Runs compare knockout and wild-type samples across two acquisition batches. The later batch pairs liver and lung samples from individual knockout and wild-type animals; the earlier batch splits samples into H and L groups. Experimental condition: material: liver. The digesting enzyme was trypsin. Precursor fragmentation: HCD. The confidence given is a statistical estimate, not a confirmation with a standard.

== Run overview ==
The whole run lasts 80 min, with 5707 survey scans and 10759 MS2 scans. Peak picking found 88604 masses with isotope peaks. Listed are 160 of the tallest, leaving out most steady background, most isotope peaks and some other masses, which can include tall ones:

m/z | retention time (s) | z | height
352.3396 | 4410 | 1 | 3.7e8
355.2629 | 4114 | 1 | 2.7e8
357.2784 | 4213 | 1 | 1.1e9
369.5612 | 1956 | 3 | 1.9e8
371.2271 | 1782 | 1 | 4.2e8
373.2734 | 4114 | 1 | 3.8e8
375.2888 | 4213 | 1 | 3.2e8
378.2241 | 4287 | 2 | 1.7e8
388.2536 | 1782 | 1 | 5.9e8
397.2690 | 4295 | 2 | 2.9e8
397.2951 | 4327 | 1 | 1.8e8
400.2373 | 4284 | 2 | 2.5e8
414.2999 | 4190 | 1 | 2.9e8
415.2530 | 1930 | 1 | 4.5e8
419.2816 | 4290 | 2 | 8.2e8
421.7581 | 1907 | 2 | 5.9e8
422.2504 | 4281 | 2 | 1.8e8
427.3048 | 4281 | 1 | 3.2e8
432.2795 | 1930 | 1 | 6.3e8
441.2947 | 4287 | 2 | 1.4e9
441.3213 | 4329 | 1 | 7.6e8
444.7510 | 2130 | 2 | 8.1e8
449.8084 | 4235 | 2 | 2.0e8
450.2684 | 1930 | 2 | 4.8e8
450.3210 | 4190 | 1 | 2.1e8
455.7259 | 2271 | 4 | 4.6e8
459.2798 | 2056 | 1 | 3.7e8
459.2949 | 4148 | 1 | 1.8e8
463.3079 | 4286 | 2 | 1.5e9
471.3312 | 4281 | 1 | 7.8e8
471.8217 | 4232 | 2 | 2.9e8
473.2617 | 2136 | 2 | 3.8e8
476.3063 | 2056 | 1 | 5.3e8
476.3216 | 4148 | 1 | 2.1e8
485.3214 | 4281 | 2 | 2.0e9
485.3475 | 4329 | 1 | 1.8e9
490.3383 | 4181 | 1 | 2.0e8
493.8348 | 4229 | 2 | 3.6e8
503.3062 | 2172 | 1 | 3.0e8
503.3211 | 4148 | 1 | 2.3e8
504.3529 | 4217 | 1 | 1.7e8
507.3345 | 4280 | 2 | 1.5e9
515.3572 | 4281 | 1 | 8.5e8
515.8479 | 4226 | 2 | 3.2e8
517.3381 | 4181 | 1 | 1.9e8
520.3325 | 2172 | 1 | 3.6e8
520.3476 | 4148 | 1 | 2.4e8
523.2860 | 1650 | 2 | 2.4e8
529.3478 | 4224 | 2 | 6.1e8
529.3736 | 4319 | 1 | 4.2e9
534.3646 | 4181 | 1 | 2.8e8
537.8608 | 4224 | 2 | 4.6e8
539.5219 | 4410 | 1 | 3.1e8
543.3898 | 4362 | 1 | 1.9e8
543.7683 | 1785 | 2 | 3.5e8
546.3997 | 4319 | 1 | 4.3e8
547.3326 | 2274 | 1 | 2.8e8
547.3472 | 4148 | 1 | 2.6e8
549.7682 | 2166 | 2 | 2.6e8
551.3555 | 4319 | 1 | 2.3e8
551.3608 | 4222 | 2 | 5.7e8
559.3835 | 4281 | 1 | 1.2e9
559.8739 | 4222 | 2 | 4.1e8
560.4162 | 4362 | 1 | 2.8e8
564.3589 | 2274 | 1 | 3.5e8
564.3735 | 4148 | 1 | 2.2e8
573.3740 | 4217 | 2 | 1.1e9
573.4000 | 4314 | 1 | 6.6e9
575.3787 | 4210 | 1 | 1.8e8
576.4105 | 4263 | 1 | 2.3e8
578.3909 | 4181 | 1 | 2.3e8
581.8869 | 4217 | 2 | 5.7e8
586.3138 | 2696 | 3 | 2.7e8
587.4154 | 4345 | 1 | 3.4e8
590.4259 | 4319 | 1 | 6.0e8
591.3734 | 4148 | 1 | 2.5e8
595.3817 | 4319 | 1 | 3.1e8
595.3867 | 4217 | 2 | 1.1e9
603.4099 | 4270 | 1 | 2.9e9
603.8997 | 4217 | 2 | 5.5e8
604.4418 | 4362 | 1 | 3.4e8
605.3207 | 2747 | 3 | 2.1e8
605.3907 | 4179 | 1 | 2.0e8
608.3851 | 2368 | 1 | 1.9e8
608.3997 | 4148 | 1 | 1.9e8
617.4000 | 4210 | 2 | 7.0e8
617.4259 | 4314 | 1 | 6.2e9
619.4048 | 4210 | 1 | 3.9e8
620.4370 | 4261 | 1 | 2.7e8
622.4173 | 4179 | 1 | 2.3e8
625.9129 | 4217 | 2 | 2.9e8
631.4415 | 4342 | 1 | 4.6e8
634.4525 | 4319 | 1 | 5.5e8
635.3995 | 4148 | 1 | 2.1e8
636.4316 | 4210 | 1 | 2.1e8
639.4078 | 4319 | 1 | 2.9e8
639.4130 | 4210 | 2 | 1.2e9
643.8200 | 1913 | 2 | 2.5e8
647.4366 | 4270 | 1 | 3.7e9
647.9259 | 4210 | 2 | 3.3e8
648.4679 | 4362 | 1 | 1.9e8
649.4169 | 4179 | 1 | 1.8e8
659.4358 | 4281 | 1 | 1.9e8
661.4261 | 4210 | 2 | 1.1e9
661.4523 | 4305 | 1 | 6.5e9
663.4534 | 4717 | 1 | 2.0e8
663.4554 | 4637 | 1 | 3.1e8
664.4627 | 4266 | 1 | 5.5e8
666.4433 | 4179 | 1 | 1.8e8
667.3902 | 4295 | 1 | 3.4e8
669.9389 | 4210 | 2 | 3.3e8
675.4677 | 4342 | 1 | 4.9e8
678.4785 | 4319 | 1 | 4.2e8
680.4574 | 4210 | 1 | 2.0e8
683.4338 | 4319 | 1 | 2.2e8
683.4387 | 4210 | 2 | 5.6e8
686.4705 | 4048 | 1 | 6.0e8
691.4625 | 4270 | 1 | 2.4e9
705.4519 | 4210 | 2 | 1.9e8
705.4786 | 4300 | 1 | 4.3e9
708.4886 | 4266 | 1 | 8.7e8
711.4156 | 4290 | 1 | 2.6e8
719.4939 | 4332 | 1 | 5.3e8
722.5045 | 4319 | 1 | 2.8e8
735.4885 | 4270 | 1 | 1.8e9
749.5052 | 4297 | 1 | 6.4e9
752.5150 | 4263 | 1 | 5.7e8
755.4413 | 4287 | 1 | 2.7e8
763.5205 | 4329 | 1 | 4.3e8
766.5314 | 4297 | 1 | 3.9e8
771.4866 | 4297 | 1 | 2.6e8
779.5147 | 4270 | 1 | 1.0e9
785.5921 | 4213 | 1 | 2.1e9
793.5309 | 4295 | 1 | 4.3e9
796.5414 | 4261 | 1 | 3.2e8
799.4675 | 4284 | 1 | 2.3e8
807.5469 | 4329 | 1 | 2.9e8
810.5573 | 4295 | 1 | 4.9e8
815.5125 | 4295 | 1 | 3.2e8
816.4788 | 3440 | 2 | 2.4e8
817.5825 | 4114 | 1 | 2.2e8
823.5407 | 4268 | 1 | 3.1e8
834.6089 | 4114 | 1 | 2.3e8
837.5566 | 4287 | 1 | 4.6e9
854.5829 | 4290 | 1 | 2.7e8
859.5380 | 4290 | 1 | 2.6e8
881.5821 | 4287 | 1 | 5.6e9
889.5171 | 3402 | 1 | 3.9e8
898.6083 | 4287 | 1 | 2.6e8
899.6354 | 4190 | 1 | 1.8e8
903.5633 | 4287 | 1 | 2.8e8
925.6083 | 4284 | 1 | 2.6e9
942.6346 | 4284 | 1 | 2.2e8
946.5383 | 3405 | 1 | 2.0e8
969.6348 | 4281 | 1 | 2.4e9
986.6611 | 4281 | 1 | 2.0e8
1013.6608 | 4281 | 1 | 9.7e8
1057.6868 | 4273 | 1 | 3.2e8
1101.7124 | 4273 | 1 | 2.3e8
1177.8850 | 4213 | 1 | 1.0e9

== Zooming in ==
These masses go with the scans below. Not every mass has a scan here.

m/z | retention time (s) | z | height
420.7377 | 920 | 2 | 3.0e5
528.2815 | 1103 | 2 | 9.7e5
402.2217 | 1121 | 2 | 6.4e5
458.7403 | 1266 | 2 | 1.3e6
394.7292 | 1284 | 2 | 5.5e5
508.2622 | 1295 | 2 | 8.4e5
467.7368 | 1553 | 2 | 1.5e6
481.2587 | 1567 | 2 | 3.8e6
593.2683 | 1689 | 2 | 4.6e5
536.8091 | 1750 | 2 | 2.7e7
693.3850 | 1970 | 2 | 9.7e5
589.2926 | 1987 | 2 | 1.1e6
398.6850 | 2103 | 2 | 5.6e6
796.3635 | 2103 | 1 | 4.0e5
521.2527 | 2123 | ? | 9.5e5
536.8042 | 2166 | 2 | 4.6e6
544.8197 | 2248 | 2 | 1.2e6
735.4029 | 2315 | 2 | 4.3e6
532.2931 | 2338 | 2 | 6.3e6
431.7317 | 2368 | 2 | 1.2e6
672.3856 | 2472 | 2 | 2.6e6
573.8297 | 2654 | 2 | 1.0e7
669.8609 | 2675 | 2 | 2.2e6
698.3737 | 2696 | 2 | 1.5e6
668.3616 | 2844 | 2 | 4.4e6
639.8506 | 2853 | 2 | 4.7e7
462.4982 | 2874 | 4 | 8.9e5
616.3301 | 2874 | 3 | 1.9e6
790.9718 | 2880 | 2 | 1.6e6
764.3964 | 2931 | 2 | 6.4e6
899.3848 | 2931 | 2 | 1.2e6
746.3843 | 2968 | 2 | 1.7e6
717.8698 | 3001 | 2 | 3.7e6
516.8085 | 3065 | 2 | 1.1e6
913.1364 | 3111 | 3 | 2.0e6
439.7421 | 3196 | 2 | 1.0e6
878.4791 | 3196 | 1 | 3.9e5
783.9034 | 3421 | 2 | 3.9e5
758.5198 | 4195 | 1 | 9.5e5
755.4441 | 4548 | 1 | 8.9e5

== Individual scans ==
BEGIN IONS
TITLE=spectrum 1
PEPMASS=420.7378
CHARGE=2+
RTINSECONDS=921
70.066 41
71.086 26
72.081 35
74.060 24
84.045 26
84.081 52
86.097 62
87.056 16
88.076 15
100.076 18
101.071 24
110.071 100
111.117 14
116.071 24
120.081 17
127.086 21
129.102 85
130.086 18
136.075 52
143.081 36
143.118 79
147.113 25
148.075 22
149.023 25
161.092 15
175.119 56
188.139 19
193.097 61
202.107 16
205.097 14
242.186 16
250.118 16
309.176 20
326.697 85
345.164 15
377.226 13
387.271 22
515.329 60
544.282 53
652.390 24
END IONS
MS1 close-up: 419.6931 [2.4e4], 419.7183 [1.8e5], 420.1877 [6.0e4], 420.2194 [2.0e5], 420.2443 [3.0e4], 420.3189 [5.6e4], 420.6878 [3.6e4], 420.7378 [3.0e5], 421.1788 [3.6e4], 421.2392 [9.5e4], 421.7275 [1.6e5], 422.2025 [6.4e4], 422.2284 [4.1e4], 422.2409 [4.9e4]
Interpretation: STHQLVR
Probability: 98%
Competing matches: -
Interpreted peaks: 175.119 = y1 | 387.271 = y3 | 515.329 = y4 | 652.390 = y5 | 326.697 = y5^2 | 377.226 = y6^2 | 161.092 = a2 | 72.081 = imm. V | 74.060 = imm. T | 84.045 = imm. Q-NH3 | 86.097 = imm. L/I | 101.071 = imm. Q | 110.071 = imm. H

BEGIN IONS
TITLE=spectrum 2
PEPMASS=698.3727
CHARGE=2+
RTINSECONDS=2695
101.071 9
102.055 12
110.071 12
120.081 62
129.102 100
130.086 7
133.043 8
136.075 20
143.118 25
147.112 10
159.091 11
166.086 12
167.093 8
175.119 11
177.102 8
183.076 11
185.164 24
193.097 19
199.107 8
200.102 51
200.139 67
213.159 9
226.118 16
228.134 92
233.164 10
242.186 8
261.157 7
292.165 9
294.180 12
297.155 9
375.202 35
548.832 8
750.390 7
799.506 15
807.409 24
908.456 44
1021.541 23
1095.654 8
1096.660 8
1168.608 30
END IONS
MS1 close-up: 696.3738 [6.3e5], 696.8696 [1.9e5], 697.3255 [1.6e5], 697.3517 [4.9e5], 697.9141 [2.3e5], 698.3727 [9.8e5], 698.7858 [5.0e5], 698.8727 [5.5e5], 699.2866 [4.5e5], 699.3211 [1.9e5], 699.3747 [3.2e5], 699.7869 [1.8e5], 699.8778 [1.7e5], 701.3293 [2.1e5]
Interpretation: [+57.0215]-VAFITGGGSGIGFR
Probability: 35%
Competing matches: -
Interpreted peaks: 175.119 = y1 | 750.390 = y8 | 807.409 = y9 | 908.456 = y10 | 1021.541 = y11 | 1168.608 = y12 | 228.134 = b2 | 375.202 = b3 | 129.102 = a1 | 200.139 = a2 | 233.164 = internal-FI-CO | 261.157 = internal-FI | 120.081 = imm. F

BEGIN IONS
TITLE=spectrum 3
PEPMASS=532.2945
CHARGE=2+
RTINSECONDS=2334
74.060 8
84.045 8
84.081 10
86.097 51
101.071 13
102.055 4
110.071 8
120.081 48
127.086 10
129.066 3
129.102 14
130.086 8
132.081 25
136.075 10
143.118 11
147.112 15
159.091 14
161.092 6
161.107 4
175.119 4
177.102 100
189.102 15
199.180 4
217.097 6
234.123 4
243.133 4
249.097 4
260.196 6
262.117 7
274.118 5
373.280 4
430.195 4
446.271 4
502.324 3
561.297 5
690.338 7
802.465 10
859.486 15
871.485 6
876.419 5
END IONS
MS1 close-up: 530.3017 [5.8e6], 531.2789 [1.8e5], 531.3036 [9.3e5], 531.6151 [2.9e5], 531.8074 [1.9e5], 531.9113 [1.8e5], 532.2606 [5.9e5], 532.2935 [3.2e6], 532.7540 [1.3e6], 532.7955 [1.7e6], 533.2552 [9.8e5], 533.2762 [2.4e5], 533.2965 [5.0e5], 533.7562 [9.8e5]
Interpretation: [+57.0215]-FGGGSVELLK
Probability: 70%
Competing matches: -
Interpreted peaks: 147.112 = y1 | 260.196 = y2 | 373.280 = y3 | 502.324 = y4 | 802.465 = y8 | 859.486 = y9 | 262.117 = b2 | 129.102 = y1-H2O | 130.086 = y1-NH3 | 177.102 = a1 | 234.123 = a2 | 243.133 = internal-EL | 84.045 = imm. E-H2O | 84.081 = imm. K-NH3 | 86.097 = imm. L/I | 102.055 = imm. E | 120.081 = imm. F

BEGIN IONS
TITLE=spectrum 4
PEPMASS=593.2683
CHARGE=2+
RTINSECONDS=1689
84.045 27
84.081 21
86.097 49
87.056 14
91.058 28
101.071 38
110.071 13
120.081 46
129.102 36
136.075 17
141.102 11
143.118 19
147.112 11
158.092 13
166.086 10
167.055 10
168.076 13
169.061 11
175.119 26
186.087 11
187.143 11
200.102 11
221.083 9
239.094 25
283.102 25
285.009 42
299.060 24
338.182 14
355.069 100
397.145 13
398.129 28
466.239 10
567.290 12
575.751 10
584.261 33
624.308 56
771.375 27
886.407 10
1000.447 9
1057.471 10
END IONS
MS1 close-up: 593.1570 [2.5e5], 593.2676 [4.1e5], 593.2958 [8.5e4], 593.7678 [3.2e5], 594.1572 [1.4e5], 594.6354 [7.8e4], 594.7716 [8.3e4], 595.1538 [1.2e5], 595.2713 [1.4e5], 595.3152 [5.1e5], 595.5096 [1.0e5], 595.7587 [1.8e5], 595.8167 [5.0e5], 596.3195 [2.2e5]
Interpretation: QGNDFGTQYR
Probability: 99%
Competing matches: -
Interpreted peaks: 175.119 = y1 | 338.182 = y2 | 466.239 = y3 | 567.290 = y4 | 624.308 = y5 | 771.375 = y6 | 886.407 = y7 | 1000.447 = y8 | 1057.471 = y9 | 186.087 = b2 | 168.076 = b2-H2O | 169.061 = b2-NH3 | 283.102 = b3-NH3 | 397.145 = b4-H2O | 398.129 = b4-NH3 | 101.071 = a1 | 158.092 = a2 | 584.261 = precursor-H2O^2 | 84.045 = imm. Q-NH3 | 87.056 = imm. N | 120.081 = imm. F | 136.075 = imm. Y

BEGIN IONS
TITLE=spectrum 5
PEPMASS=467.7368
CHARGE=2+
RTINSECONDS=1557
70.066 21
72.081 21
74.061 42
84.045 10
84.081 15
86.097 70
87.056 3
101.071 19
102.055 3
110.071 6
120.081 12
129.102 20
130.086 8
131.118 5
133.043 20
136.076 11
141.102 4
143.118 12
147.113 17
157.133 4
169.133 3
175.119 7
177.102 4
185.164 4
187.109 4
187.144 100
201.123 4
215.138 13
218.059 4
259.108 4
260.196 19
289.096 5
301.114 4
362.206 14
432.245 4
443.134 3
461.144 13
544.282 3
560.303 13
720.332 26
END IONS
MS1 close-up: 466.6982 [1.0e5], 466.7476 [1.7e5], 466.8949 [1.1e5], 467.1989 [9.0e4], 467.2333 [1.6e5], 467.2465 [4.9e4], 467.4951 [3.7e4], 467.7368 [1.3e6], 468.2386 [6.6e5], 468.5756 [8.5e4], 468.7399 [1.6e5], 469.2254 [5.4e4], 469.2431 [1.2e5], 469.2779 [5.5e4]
Interpretation: TLC[+57.0215]GAGDIK
Probability: 99%
Competing matches: -
Interpreted peaks: 147.113 = y1 | 260.196 = y2 | 432.245 = y4 | 560.303 = y6 | 720.332 = y7 | 215.138 = b2 | 129.102 = y1-H2O | 130.086 = y1-NH3 | 74.061 = a1 | 187.144 = a2 | 218.059 = internal-C[+57.0215]G | 289.096 = internal-C[+57.0215]GA | 301.114 = internal-GAGD | 84.081 = imm. K-NH3 | 86.097 = imm. L/I | 133.043 = imm. C(cam)

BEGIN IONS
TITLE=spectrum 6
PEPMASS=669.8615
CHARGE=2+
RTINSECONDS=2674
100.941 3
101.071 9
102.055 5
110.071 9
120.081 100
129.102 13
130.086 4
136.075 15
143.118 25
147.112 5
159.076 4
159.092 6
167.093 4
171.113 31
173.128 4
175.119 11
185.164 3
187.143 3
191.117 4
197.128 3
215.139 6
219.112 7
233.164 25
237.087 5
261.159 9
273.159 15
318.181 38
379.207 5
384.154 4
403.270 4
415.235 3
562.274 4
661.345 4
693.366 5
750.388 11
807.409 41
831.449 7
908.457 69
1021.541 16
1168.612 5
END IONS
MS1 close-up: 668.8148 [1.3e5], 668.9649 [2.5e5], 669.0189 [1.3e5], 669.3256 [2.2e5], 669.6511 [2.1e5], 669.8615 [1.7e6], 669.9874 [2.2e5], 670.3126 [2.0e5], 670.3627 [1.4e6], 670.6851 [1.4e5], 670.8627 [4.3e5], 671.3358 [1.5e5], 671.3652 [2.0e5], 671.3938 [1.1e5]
Interpretation: VAFITGGGSGIGFR
Probability: 99%
Competing matches: -
Interpreted peaks: 175.119 = y1 | 379.207 = y3 | 693.366 = y7 | 750.388 = y8 | 807.409 = y9 | 908.457 = y10 | 1021.541 = y11 | 1168.612 = y12 | 171.113 = b2 | 318.181 = b3 | 143.118 = a2 | 661.345 = precursor-NH3^2 | 159.076 = internal-TG | 187.143 = internal-IT-CO | 191.117 = internal-AF-CO | 197.128 = internal-IT-H2O | 215.139 = internal-IT | 219.112 = internal-AF | 233.164 = internal-FI-CO | 261.159 = internal-FI | 120.081 = imm. F

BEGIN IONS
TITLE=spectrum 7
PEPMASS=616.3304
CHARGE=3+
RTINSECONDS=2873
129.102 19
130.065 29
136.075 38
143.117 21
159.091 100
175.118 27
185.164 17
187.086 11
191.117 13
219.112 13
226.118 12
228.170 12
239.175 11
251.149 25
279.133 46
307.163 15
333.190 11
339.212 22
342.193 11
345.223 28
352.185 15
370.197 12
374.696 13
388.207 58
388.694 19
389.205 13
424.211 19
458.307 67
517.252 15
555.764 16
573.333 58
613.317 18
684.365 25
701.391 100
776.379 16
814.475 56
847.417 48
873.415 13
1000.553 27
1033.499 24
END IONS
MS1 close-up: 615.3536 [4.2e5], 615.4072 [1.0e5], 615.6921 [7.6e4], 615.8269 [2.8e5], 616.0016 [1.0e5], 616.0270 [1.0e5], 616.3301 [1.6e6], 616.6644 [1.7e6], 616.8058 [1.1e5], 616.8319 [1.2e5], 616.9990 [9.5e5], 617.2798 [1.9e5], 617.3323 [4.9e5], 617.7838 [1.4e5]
Interpretation: IHHPQYAWLQDLGLR
Probability: 99%
Competing matches: -
Interpreted peaks: 175.118 = y1 | 345.223 = y3 | 458.307 = y4 | 573.333 = y5 | 701.391 = y6 | 814.475 = y7 | 1000.553 = y8 | 251.149 = b2 | 388.207 = b3 | 613.317 = b5 | 307.163 = b5^2 | 776.379 = b6 | 388.694 = b6^2 | 847.417 = b7 | 424.211 = b7^2 | 1033.499 = b8 | 517.252 = b8^2 | 684.365 = y6-NH3 | 342.193 = y6-H2O^2 | 370.197 = b3-H2O | 226.118 = internal-PQ | 136.075 = imm. Y | 159.091 = imm. W

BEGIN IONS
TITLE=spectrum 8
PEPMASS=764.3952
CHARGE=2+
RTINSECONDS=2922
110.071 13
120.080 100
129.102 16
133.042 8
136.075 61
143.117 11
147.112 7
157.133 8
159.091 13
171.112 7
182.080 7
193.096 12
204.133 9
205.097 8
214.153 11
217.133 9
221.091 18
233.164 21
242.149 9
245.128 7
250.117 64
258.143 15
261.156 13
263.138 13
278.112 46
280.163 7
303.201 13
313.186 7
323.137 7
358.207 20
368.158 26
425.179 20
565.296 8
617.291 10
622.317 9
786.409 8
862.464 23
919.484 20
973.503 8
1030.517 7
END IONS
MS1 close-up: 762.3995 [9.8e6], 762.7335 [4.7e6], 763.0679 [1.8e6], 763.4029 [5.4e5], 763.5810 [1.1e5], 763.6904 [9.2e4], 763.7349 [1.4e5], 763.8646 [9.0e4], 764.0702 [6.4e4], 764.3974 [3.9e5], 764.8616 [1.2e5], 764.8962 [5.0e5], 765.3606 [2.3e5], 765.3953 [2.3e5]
Interpretation: [+57.0215]-GYFIQPTVFGDVK
Probability: 35%
Competing matches: -
Interpreted peaks: 147.112 = y1 | 565.296 = y5 | 862.464 = y8 | 278.112 = b2 | 425.179 = b3 | 129.102 = y1-H2O | 250.117 = a2 | 205.097 = internal-FG | 214.153 = internal-IQ-CO | 233.164 = internal-FI-CO | 242.149 = internal-IQ | 261.156 = internal-FI | 617.291 = internal-PTVFGD | 120.080 = imm. F | 136.075 = imm. Y

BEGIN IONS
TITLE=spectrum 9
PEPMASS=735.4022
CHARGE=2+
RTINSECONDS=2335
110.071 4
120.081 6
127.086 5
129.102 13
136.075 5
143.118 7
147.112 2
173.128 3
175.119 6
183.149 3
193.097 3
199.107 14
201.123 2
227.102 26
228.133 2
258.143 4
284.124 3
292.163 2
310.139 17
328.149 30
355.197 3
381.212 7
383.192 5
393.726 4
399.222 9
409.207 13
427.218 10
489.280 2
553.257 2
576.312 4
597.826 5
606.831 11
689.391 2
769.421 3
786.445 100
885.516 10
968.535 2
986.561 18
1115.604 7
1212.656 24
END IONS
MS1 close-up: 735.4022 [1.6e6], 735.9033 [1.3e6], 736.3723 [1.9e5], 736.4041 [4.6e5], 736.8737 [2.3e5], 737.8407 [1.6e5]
Interpretation: SGIPETVPLSTVNR
Probability: 99%
Competing matches: -
Interpreted peaks: 175.119 = y1 | 489.280 = y4 | 576.312 = y5 | 689.391 = y6 | 786.445 = y7 | 393.726 = y7^2 | 885.516 = y8 | 986.561 = y9 | 1115.604 = y10 | 1212.656 = y11 | 606.831 = y11^2 | 258.143 = b3 | 355.197 = b4 | 769.421 = y7-NH3 | 597.826 = y11-H2O^2 | 173.128 = internal-TV-CO | 199.107 = internal-PE-CO | 201.123 = internal-TV | 227.102 = internal-PE | 310.139 = internal-PET-H2O | 328.149 = internal-PET | 399.222 = internal-PLST | 427.218 = internal-PETV

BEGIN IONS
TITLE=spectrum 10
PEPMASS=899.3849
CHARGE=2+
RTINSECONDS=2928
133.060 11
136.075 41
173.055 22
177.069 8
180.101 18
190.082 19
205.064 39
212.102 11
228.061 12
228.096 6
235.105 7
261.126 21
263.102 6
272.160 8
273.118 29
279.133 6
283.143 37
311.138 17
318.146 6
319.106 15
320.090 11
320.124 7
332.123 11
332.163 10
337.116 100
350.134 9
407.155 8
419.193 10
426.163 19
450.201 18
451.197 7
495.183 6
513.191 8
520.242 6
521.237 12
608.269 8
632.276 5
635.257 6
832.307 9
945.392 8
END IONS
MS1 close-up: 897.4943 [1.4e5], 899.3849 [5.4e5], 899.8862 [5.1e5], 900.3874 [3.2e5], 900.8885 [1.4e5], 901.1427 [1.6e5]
Interpretation: YFDSFGDLSSASAIM[+15.9949]GN
Probability: 99%
Competing matches: -
Interpreted peaks: 133.060 = y1 | 190.082 = y2 | 337.116 = y3 | 450.201 = y4 | 521.237 = y5 | 608.269 = y6 | 311.138 = b2 | 426.163 = b3 | 513.191 = b4 | 832.307 = b7 | 945.392 = b8 | 173.055 = y2-NH3 | 273.118 = y3-CH4SO | 319.106 = y3-H2O | 320.090 = y3-NH3 | 495.183 = b4-H2O | 283.143 = a2 | 177.069 = internal-M[+15.9949]G-CO | 205.064 = internal-M[+15.9949]G | 235.105 = internal-SF | 261.126 = internal-IM[+15.9949] | 263.102 = internal-FD | 272.160 = internal-SAI | 318.146 = internal-IM[+15.9949]G | 320.124 = internal-FGD | 332.123 = internal-FDS-H2O | 332.163 = internal-AIM[+15.9949] | 350.134 = internal-FDS | 407.155 = internal-DSFG | 419.193 = internal-SAIM[+15.9949] | 136.075 = imm. Y

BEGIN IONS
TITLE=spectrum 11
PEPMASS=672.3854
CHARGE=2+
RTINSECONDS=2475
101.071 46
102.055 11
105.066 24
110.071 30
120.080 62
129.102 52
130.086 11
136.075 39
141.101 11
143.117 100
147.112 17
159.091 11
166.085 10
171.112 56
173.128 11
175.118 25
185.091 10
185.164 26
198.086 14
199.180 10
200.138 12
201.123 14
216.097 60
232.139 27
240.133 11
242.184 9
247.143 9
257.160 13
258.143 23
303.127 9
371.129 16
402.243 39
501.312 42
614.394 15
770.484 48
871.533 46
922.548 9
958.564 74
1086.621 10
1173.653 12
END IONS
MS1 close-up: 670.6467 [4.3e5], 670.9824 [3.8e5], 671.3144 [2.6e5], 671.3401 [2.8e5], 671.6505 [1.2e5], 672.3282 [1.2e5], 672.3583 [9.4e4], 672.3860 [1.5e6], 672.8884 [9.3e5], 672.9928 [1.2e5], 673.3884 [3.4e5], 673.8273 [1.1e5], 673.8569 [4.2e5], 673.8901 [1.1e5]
Interpretation: GLSQSTVGIVGLGR
Probability: 99%
Competing matches: -
Interpreted peaks: 175.118 = y1 | 232.139 = y2 | 402.243 = y4 | 501.312 = y5 | 614.394 = y6 | 770.484 = y8 | 871.533 = y9 | 958.564 = y10 | 1086.621 = y11 | 1173.653 = y12 | 171.112 = b2 | 258.143 = b3 | 240.133 = b3-H2O | 143.117 = a2 | 173.128 = internal-LS-CO | 198.086 = internal-SQ-H2O | 201.123 = internal-LS | 216.097 = internal-SQ | 303.127 = internal-SQS | 101.071 = imm. Q

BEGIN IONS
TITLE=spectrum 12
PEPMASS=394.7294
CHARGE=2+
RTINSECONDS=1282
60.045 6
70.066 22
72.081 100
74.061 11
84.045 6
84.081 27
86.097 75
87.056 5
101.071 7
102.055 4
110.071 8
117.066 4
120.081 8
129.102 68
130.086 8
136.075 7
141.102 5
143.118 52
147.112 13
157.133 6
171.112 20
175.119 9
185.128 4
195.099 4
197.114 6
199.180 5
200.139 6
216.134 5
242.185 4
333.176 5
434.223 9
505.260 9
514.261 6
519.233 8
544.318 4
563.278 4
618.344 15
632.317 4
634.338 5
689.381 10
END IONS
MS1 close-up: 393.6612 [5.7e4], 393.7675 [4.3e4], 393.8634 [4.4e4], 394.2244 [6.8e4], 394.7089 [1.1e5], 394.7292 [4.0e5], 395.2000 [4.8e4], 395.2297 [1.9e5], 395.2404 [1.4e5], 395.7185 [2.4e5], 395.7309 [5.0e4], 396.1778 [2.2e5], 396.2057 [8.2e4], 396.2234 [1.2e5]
Interpretation: VALATGEK
Probability: 99%
Competing matches: -
Interpreted peaks: 147.112 = y1 | 333.176 = y3 | 434.223 = y4 | 505.260 = y5 | 618.344 = y6 | 689.381 = y7 | 171.112 = b2 | 129.102 = y1-H2O | 130.086 = y1-NH3 | 143.118 = a2 | 157.133 = internal-AL-CO | 185.128 = internal-AL | 72.081 = imm. V | 74.061 = imm. T | 84.045 = imm. E-H2O | 84.081 = imm. K-NH3 | 86.097 = imm. L/I | 102.055 = imm. E

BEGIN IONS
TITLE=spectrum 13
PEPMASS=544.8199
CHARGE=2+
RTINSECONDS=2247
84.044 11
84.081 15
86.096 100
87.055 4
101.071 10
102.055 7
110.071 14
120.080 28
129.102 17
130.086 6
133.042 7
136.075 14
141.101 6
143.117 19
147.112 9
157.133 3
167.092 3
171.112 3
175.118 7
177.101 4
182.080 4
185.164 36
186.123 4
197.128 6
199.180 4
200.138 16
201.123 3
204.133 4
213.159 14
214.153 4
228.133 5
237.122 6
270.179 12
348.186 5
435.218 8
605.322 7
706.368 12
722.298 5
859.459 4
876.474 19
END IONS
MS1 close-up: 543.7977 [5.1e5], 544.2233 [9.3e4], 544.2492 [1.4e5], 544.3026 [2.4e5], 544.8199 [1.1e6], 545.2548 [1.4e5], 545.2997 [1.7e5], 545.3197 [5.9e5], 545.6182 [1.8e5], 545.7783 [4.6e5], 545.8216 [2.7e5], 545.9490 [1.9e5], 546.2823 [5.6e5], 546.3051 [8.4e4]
Interpretation: VLGLTGISGSGK
Probability: 98%
Competing matches: -
Interpreted peaks: 147.112 = y1 | 204.133 = y2 | 348.186 = y4 | 435.218 = y5 | 605.322 = y7 | 706.368 = y8 | 876.474 = y10 | 213.159 = b2 | 270.179 = b3 | 129.102 = y1-H2O | 130.086 = y1-NH3 | 186.123 = y2-H2O | 185.164 = a2 | 143.117 = internal-LG-CO | 171.112 = internal-LG | 201.123 = internal-IS | 84.081 = imm. K-NH3 | 86.096 = imm. L/I

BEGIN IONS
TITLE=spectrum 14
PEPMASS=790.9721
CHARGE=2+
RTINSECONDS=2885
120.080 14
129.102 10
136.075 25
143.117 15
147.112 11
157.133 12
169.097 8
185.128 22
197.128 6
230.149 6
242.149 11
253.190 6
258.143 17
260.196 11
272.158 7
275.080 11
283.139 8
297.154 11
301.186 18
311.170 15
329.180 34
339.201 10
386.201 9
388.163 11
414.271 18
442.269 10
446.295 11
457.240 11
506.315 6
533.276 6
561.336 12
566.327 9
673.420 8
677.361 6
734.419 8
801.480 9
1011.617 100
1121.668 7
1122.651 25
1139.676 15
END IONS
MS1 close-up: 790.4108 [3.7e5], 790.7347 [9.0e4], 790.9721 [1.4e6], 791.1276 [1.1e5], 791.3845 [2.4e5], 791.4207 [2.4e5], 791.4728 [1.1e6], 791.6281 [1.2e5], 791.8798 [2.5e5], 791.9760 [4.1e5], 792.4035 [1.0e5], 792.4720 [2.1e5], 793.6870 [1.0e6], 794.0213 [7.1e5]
Interpretation: IASGIQPLQNLSVLK
Probability: 99%
Competing matches: -
Interpreted peaks: 147.112 = y1 | 260.196 = y2 | 446.295 = y4 | 673.420 = y6 | 801.480 = y7 | 1011.617 = y9 | 506.315 = y9^2 | 1139.676 = y10 | 185.128 = b2 | 272.158 = b3 | 329.180 = b4 | 129.102 = y1-H2O | 1121.668 = y10-H2O | 1122.651 = y10-NH3 | 561.336 = y10-H2O^2 | 311.170 = b4-H2O | 157.133 = a2 | 301.186 = a4 | 242.149 = internal-IQ | 258.143 = internal-SGI | 339.201 = internal-IQP | 386.201 = internal-SGIQ | 566.327 = internal-PLQNL

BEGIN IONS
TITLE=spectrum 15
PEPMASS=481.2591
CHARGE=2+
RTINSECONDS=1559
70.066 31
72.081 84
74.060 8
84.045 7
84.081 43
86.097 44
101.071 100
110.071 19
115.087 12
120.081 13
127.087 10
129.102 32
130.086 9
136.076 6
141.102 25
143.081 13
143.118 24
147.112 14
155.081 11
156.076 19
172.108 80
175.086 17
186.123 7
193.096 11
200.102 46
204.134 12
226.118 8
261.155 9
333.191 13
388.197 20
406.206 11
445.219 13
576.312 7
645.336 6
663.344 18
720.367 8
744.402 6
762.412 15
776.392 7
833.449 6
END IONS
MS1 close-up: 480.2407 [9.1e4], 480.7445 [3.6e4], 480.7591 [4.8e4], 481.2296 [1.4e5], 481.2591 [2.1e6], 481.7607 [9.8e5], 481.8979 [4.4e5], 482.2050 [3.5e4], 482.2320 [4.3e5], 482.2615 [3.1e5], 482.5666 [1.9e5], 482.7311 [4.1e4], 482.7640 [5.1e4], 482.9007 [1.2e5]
Interpretation: [+57.0215]-KGTIGDWK
Probability: 35%
Competing matches: -
Interpreted peaks: 147.112 = y1 | 333.191 = y2 | 776.392 = y7 | 186.123 = b1 | 129.102 = y1-H2O | 130.086 = y1-NH3 | 226.118 = b2-NH3 | 74.060 = imm. T | 84.081 = imm. K-NH3 | 86.097 = imm. L/I

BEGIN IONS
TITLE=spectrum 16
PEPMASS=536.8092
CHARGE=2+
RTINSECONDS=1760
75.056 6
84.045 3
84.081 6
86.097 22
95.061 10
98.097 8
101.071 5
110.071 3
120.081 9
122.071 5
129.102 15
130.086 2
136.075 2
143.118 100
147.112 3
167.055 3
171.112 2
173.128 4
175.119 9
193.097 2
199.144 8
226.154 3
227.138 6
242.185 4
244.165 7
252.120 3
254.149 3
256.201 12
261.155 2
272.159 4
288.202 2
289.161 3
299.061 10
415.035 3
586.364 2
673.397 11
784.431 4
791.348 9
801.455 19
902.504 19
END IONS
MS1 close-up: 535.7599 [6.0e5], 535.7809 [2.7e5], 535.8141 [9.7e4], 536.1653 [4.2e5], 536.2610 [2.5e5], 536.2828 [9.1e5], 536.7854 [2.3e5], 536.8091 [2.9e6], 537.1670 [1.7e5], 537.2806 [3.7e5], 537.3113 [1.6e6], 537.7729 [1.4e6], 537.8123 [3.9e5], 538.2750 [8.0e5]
Interpretation: [+57.0215]-ITQSNAILR
Probability: 80%
Competing matches: [+57.0215]-LTQSNAILR (prob. 5%)
Mass alone cannot separate the I and L versions.
Interpreted peaks for the first candidate: 175.119 = y1 | 288.202 = y2 | 586.364 = y5 | 673.397 = y6 | 801.455 = y7 | 902.504 = y8 | 171.112 = b1 | 272.159 = b2 | 784.431 = y7-NH3 | 254.149 = b2-H2O | 143.118 = a1 | 244.165 = a2 | 84.045 = imm. Q-NH3 | 86.097 = imm. L/I | 101.071 = imm. Q

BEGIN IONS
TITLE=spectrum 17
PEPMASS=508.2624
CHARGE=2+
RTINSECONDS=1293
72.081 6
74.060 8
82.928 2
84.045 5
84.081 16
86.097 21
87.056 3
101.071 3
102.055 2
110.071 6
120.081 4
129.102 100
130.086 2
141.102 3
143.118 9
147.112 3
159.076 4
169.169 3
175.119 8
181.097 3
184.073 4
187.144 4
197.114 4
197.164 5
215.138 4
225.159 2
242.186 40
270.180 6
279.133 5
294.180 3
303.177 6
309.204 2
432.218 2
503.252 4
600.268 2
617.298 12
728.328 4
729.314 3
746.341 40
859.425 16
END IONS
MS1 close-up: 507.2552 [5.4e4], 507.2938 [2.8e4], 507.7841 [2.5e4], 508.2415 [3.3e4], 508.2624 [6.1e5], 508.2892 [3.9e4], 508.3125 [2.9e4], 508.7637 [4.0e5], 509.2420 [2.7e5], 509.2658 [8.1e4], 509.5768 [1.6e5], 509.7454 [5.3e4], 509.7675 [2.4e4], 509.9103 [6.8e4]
Interpretation: [+57.0215]-VLENAEGAR
Probability: 85%
Competing matches: -
Interpreted peaks: 175.119 = y1 | 303.177 = y3 | 432.218 = y4 | 503.252 = y5 | 617.298 = y6 | 746.341 = y7 | 859.425 = y8 | 270.180 = b2 | 600.268 = y6-NH3 | 728.328 = y7-H2O | 729.314 = y7-NH3 | 129.102 = a1 | 242.186 = a2 | 72.081 = imm. V | 84.045 = imm. E-H2O | 86.097 = imm. L/I | 87.056 = imm. N | 102.055 = imm. E

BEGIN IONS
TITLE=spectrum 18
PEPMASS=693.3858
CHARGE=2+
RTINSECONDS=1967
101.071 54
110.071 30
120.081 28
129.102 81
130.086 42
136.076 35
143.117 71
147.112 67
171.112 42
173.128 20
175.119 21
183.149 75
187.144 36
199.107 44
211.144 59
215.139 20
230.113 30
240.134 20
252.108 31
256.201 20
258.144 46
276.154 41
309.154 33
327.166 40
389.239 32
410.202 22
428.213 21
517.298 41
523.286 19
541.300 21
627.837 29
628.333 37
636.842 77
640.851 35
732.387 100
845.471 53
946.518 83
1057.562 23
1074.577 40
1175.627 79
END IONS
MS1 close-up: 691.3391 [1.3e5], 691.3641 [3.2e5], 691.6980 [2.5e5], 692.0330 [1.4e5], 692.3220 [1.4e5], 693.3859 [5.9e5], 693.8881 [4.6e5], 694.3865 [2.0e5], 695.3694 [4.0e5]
Interpretation: LPTQTISQGAIEK
Probability: 99%
Competing matches: -
Interpreted peaks: 147.112 = y1 | 276.154 = y2 | 389.239 = y3 | 517.298 = y5 | 732.387 = y7 | 845.471 = y8 | 946.518 = y9 | 1074.577 = y10 | 1175.627 = y11 | 636.842 = y12^2 | 211.144 = b2 | 541.300 = b5 | 129.102 = y1-H2O | 130.086 = y1-NH3 | 258.144 = y2-H2O | 628.333 = y6-NH3 | 627.837 = y12-H2O^2 | 523.286 = b5-H2O | 183.149 = a2 | 171.112 = internal-PT-CO | 187.144 = internal-TI-CO | 199.107 = internal-PT | 215.139 = internal-TI | 230.113 = internal-TQ | 309.154 = internal-PTQ-H2O | 327.166 = internal-PTQ | 428.213 = internal-PTQT | 101.071 = imm. Q

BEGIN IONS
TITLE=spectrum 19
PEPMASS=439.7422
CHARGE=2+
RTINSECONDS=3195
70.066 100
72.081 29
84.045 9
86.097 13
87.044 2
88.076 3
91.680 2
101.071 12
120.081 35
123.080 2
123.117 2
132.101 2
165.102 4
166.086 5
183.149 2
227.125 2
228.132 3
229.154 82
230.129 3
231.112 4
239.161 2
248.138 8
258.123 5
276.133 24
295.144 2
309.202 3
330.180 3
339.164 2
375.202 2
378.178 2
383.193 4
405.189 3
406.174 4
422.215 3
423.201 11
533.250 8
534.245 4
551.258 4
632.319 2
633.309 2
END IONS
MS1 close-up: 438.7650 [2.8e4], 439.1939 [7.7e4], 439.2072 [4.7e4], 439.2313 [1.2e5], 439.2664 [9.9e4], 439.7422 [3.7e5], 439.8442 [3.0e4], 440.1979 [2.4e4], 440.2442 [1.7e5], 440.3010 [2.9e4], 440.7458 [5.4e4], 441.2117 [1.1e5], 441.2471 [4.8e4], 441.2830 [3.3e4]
Interpretation: QFFQVPL
Probability: 95%
Competing matches: -
Interpreted peaks: 132.101 = y1 | 229.154 = y2 | 276.133 = b2 | 423.201 = b3 | 551.258 = b4 | 258.123 = b2-H2O | 405.189 = b3-H2O | 406.174 = b3-NH3 | 533.250 = b4-H2O | 632.319 = b5-H2O | 101.071 = a1 | 248.138 = a2 | 228.132 = internal-QV | 295.144 = internal-FF | 375.202 = internal-FQV | 70.066 = imm. P | 72.081 = imm. V | 84.045 = imm. Q-NH3 | 86.097 = imm. L/I | 120.081 = imm. F

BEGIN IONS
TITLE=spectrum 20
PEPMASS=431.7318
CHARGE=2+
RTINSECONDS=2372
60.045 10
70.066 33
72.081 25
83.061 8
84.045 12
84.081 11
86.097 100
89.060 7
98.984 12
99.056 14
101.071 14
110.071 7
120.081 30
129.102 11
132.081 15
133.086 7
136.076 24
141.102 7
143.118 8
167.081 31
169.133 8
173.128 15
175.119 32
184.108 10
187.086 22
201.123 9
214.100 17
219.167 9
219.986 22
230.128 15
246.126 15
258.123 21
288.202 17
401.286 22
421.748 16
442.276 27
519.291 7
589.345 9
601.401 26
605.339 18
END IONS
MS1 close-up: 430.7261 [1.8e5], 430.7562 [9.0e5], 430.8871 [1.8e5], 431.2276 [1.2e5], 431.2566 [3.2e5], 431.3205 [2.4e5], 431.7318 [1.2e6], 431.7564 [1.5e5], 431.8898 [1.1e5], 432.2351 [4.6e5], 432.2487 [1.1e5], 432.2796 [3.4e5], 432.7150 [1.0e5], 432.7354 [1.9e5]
Interpretation: AWYPLGR
Probability: 40%
Competing matches: -
Interpreted peaks: 175.119 = y1 | 442.276 = y4 | 605.339 = y5 | 258.123 = b2 | 230.128 = a2 | 70.066 = imm. P | 86.097 = imm. L/I | 136.076 = imm. Y

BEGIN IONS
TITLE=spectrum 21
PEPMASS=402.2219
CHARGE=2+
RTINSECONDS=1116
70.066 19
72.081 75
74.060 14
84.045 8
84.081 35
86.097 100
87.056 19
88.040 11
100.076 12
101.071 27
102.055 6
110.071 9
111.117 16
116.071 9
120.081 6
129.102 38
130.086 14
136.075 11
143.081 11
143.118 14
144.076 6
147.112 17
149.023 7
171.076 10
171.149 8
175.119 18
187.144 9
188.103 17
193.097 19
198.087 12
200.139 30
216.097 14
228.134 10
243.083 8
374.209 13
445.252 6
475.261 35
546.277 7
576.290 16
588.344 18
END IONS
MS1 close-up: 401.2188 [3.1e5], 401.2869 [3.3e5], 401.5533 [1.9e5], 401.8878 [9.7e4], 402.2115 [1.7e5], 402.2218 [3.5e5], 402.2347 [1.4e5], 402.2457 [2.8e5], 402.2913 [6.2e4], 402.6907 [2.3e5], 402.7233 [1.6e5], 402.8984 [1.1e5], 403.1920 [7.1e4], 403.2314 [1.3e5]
Interpretation: NTITAAGR
Probability: 98%
Competing matches: -
Interpreted peaks: 175.119 = y1 | 374.209 = y4 | 475.261 = y5 | 588.344 = y6 | 216.097 = b2 | 198.087 = b2-H2O | 87.056 = a1 | 188.103 = a2 | 74.060 = imm. T | 86.097 = imm. L/I

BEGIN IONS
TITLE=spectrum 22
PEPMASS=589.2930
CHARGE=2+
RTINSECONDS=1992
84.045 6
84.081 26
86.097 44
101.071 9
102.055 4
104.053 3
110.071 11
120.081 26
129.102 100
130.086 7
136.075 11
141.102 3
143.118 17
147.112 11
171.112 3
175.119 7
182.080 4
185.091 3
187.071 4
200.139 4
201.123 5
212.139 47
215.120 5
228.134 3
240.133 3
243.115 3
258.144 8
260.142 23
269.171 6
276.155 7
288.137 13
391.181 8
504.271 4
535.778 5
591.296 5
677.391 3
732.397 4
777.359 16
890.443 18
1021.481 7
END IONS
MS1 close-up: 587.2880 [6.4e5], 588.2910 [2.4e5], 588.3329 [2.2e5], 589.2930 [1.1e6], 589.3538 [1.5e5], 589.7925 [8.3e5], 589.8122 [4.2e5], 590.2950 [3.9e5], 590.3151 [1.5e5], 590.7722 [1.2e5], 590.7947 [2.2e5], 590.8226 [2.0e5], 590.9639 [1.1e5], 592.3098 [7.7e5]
Interpretation: [+57.0215]-VMIGESIDEK
Probability: 85%
Competing matches: -
Interpreted peaks: 147.112 = y1 | 276.155 = y2 | 391.181 = y3 | 591.296 = y5 | 777.359 = y7 | 890.443 = y8 | 1021.481 = y9 | 288.137 = b2 | 130.086 = y1-NH3 | 258.144 = y2-H2O | 129.102 = a1 | 260.142 = a2 | 143.118 = internal-IG-CO | 171.112 = internal-IG | 187.071 = internal-GE | 201.123 = internal-SI | 84.045 = imm. E-H2O | 84.081 = imm. K-NH3 | 86.097 = imm. L/I | 102.055 = imm. E | 104.053 = imm. M

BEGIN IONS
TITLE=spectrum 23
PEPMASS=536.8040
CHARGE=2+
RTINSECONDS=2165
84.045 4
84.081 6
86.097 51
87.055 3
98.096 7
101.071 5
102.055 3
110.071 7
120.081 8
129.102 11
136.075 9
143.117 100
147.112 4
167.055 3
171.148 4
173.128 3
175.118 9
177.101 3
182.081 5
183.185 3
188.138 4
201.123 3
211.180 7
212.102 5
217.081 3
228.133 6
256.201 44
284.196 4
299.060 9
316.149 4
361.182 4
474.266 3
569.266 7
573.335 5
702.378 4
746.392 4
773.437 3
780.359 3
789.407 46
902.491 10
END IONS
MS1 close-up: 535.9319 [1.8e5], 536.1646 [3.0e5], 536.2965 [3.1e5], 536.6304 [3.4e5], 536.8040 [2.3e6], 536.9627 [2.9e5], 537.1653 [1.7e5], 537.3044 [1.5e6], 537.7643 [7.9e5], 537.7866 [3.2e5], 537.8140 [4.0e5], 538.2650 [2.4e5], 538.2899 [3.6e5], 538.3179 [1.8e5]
Interpretation: [+57.0215]-LISEVIGER
Probability: 85%
Competing matches: -
Interpreted peaks: 175.118 = y1 | 361.182 = y3 | 474.266 = y4 | 573.335 = y5 | 702.378 = y6 | 789.407 = y7 | 902.491 = y8 | 284.196 = b2 | 143.117 = a1 | 256.201 = a2 | 173.128 = internal-IS-CO | 201.123 = internal-IS | 217.081 = internal-SE | 316.149 = internal-SEV | 84.045 = imm. E-H2O | 86.097 = imm. L/I | 102.055 = imm. E

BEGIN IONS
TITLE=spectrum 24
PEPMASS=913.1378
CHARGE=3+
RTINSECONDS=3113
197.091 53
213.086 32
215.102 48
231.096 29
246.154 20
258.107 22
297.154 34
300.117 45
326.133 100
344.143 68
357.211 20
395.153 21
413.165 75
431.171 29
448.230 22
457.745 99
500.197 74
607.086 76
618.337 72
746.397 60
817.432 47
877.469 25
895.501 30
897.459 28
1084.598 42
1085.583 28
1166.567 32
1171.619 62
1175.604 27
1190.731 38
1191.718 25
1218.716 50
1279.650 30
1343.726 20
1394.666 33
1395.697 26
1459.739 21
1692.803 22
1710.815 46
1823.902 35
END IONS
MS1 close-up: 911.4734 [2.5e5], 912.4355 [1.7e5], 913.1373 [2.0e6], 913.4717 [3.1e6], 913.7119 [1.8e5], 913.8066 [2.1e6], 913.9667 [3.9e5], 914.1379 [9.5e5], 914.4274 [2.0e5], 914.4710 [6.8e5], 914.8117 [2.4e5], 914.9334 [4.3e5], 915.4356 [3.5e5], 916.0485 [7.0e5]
Interpretation: [+42.0106]-ATESSPLTTHVLDTASGLPAQGLC[+57.0215]LR
Probability: 90%
Competing matches: -
Interpreted peaks: 448.230 = y3 | 618.337 = y5 | 746.397 = y6 | 817.432 = y7 | 457.745 = y8^2 | 1084.598 = y10 | 1171.619 = y11 | 1343.726 = y13 | 215.102 = b2 | 344.143 = b3 | 431.171 = b4 | 1166.567 = b11 | 1279.650 = b12 | 1394.666 = b13 | 1710.815 = b17 | 1823.902 = b18 | 897.459 = y8-NH3 | 197.091 = b2-H2O | 326.133 = b3-H2O | 413.165 = b4-H2O | 500.197 = b5-H2O | 1692.803 = b17-H2O | 213.086 = internal-TE-H2O | 231.096 = internal-TE | 297.154 = internal-PAQ

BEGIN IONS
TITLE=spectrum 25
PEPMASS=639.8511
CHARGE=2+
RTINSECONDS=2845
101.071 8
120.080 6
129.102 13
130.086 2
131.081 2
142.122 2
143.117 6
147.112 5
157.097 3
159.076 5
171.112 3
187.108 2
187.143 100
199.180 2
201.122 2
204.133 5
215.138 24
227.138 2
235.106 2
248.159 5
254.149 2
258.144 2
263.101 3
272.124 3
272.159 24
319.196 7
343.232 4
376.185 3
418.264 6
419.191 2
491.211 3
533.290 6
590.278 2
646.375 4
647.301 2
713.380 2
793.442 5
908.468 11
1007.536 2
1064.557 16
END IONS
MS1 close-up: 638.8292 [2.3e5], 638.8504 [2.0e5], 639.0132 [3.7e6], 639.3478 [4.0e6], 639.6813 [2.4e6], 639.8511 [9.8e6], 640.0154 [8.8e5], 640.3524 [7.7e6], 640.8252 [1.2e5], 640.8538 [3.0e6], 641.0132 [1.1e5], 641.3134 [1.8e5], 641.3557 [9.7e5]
Interpretation: TLGVDFIDVATK
Probability: 99%
Competing matches: -
Interpreted peaks: 147.112 = y1 | 248.159 = y2 | 319.196 = y3 | 418.264 = y4 | 533.290 = y5 | 646.375 = y6 | 793.442 = y7 | 908.468 = y8 | 1007.536 = y9 | 1064.557 = y10 | 215.138 = b2 | 272.159 = b3 | 129.102 = y1-H2O | 130.086 = y1-NH3 | 254.149 = b3-H2O | 187.143 = a2 | 143.117 = internal-LG-CO | 157.097 = internal-GV | 171.112 = internal-LG | 235.106 = internal-DF-CO | 263.101 = internal-DF | 272.124 = internal-GVD | 376.185 = internal-DFI | 419.191 = internal-GVDF | 491.211 = internal-DFID | 120.080 = imm. F

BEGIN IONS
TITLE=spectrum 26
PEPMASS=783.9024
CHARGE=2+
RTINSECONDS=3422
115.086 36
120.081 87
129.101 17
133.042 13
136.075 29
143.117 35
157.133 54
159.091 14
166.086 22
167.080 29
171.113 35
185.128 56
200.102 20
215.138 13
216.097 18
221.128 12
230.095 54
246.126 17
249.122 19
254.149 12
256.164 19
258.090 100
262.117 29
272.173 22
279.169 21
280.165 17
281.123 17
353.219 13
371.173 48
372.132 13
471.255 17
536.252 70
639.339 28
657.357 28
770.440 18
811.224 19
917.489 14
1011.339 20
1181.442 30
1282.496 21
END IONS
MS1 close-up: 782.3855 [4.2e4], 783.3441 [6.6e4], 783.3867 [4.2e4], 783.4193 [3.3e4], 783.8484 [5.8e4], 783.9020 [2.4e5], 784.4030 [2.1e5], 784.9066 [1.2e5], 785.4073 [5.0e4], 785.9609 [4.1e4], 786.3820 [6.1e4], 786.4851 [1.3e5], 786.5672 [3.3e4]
Interpretation: AIAQSSVIFNPC[+57.0215]LF
Probability: 99%
Competing matches: -
Interpreted peaks: 166.086 = y1 | 279.169 = y2 | 536.252 = y4 | 185.128 = b2 | 256.164 = b3 | 471.255 = b5 | 657.357 = b7 | 770.440 = b8 | 639.339 = b7-H2O | 157.133 = a2 | 371.173 = internal-PC[+57.0215]L | 372.132 = internal-NPC[+57.0215] | 120.081 = imm. F | 133.042 = imm. C(cam)

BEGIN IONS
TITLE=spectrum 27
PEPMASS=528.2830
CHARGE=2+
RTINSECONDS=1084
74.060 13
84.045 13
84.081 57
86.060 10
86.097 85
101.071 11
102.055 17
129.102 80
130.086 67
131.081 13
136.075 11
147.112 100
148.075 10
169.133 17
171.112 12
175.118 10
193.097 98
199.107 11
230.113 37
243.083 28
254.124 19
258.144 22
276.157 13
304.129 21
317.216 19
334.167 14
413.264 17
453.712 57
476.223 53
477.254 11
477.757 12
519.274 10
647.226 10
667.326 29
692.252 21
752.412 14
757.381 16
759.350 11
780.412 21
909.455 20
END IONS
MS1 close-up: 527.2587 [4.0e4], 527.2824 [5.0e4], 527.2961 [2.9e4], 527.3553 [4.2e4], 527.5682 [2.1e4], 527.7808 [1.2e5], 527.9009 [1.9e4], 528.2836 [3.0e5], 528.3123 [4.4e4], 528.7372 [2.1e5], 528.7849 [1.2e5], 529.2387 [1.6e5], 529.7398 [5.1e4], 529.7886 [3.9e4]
Interpretation: not identified

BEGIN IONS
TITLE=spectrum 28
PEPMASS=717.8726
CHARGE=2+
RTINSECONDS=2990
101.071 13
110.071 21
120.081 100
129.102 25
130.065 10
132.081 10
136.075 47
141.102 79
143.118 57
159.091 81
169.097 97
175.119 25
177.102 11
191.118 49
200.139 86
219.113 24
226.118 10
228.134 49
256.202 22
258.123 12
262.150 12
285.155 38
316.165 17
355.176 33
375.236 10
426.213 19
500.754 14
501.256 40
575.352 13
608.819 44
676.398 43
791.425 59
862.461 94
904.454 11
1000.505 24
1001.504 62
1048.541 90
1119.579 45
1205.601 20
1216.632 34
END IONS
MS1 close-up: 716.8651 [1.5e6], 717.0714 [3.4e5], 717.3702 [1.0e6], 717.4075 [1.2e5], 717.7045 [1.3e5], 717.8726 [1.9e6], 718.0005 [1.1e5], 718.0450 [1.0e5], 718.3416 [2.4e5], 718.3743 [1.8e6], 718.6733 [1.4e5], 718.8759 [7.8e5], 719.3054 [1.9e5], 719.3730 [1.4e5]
Interpretation: AFPAWADTSILSR
Probability: 99%
Competing matches: -
Interpreted peaks: 175.119 = y1 | 262.150 = y2 | 375.236 = y3 | 575.352 = y5 | 676.398 = y6 | 791.425 = y7 | 862.461 = y8 | 1048.541 = y9 | 1119.579 = y10 | 1216.632 = y11 | 608.819 = y11^2 | 219.113 = b2 | 316.165 = b3 | 191.118 = a2 | 141.102 = internal-PA-CO | 169.097 = internal-PA | 258.123 = internal-AW | 355.176 = internal-PAW | 426.213 = internal-PAWA | 120.081 = imm. F | 159.091 = imm. W

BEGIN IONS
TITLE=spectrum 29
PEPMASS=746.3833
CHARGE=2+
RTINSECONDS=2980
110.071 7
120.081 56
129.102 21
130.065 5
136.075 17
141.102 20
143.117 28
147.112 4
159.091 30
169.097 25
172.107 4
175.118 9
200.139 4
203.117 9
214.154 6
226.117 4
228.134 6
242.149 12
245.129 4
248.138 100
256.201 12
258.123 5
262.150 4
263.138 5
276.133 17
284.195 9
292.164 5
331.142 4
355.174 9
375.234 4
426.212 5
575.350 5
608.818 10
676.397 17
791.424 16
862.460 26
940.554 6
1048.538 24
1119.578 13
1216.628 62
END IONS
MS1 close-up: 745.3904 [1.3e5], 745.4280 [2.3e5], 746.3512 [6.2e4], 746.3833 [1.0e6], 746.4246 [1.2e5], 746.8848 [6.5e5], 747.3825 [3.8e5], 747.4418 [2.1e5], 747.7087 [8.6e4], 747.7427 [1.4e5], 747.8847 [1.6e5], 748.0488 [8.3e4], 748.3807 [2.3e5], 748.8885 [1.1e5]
Compared with scan 28, this peptide measures about 57.02 Da heavier. Recurring here: scan 28's y5, y6, y7, y8, y9, y10, y11 and y11^2. Moved by the same mass: scan 28's b2 to 276.133.
Interpretation: [+57.0215]-AFPAWADTSILSR
Probability: 50%
Competing matches: -
Interpreted peaks: 175.118 = y1 | 262.150 = y2 | 375.234 = y3 | 575.350 = y5 | 676.397 = y6 | 791.424 = y7 | 862.460 = y8 | 1048.538 = y9 | 1119.578 = y10 | 1216.628 = y11 | 608.818 = y11^2 | 276.133 = b2 | 258.123 = b2-H2O | 355.174 = b3-H2O | 426.212 = b4-H2O | 248.138 = a2 | 141.102 = internal-PA-CO | 169.097 = internal-PA | 245.129 = internal-FP | 120.081 = imm. F | 159.091 = imm. W

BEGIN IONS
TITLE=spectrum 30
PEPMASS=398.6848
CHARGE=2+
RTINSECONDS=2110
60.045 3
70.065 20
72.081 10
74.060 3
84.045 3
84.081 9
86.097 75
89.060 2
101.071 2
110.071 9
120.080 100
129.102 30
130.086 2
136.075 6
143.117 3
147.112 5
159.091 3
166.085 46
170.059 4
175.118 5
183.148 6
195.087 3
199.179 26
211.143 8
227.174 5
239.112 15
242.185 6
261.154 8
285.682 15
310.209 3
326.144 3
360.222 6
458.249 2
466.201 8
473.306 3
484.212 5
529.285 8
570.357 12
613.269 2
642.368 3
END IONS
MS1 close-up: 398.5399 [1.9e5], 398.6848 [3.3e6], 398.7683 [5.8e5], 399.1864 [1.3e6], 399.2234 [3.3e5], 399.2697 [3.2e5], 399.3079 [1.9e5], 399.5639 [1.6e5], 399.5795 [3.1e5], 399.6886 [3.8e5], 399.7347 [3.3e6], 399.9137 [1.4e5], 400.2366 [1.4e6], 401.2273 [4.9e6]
Interpretation: THSASFF
Probability: 90%
Competing matches: -
Interpreted peaks: 166.085 = y1 | 239.112 = b2 | 326.144 = b3 | 484.212 = b5 | 466.201 = b5-H2O | 613.269 = b6-H2O | 74.060 = a1 | 60.045 = imm. S | 110.071 = imm. H | 120.080 = imm. F

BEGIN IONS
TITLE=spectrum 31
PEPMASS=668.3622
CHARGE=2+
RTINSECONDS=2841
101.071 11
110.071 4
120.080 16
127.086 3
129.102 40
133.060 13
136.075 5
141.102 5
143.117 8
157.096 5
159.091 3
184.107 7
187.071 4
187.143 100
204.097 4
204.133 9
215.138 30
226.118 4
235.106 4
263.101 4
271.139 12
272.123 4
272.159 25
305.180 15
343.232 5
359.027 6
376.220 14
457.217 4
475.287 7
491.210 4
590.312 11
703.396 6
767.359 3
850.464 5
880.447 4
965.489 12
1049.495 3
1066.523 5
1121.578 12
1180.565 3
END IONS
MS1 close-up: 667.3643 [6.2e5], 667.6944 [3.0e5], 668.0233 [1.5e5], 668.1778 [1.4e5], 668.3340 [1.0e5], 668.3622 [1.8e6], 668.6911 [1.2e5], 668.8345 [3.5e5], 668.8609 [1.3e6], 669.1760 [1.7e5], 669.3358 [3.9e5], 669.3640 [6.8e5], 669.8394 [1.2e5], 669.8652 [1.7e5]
Interpretation: unknown

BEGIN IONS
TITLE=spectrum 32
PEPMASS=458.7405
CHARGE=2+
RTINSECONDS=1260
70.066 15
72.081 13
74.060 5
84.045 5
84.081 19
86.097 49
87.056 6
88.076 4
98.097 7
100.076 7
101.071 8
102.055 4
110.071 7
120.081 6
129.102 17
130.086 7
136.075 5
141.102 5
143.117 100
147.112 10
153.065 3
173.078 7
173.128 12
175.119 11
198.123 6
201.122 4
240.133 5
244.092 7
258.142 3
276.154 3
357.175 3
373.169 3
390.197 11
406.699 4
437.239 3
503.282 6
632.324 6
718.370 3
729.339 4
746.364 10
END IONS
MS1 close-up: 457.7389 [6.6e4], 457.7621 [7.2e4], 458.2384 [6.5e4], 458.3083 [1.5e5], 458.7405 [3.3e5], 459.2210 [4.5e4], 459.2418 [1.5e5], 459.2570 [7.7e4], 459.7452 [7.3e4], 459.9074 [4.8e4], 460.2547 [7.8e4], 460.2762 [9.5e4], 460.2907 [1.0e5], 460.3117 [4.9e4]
Interpretation: [+57.0215]-LNEINEK
Probability: 90%
Competing matches: -
Interpreted peaks: 147.112 = y1 | 276.154 = y2 | 390.197 = y3 | 503.282 = y4 | 632.324 = y5 | 746.364 = y6 | 129.102 = y1-H2O | 130.086 = y1-NH3 | 258.142 = y2-H2O | 373.169 = y3-NH3 | 729.339 = y6-NH3 | 143.117 = a1 | 244.092 = internal-NE | 357.175 = internal-NEI | 84.045 = imm. E-H2O | 84.081 = imm. K-NH3 | 86.097 = imm. L/I | 87.056 = imm. N | 102.055 = imm. E

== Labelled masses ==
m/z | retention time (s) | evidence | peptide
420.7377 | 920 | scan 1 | STHQLVR
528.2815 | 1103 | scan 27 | unknown
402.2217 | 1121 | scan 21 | NTITAAGR
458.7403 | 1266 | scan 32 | [+57.0215]-LNEINEK
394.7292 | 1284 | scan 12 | VALATGEK
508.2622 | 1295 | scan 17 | [+57.0215]-VLENAEGAR
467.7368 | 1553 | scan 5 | TLC[+57.0215]GAGDIK
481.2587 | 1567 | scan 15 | [+57.0215]-KGTIGDWK (only a guess)
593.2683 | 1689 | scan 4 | QGNDFGTQYR
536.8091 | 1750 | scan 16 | [+57.0215]-ITQSNAILR (I or L uncertain)
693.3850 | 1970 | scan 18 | LPTQTISQGAIEK
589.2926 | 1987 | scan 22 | [+57.0215]-VMIGESIDEK
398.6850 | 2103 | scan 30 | THSASFF
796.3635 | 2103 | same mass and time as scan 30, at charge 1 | THSASFF
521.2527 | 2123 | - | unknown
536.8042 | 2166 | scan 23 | [+57.0215]-LISEVIGER
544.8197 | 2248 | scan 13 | VLGLTGISGSGK
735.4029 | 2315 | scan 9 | SGIPETVPLSTVNR
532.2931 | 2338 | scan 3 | [+57.0215]-FGGGSVELLK (uncertain)
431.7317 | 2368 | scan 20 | AWYPLGR (only a guess)
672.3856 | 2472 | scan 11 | GLSQSTVGIVGLGR
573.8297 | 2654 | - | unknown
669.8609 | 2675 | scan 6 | VAFITGGGSGIGFR
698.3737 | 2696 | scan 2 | [+57.0215]-VAFITGGGSGIGFR (only a guess)
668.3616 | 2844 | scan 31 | unknown
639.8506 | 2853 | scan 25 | TLGVDFIDVATK
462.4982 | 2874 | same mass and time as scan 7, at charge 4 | IHHPQYAWLQDLGLR
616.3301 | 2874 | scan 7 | IHHPQYAWLQDLGLR
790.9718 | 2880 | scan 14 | IASGIQPLQNLSVLK
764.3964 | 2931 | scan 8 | [+57.0215]-GYFIQPTVFGDVK (only a guess)
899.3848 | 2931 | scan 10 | YFDSFGDLSSASAIM[+15.9949]GN
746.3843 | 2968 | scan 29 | [+57.0215]-AFPAWADTSILSR (uncertain)
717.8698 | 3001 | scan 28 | AFPAWADTSILSR
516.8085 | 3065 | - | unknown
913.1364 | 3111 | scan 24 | [+42.0106]-ATESSPLTTHVLDTASGLPAQGLC[+57.0215]LR
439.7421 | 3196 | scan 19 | QFFQVPL
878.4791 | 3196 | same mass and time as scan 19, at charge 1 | QFFQVPL
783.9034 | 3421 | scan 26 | AIAQSSVIFNPC[+57.0215]LF
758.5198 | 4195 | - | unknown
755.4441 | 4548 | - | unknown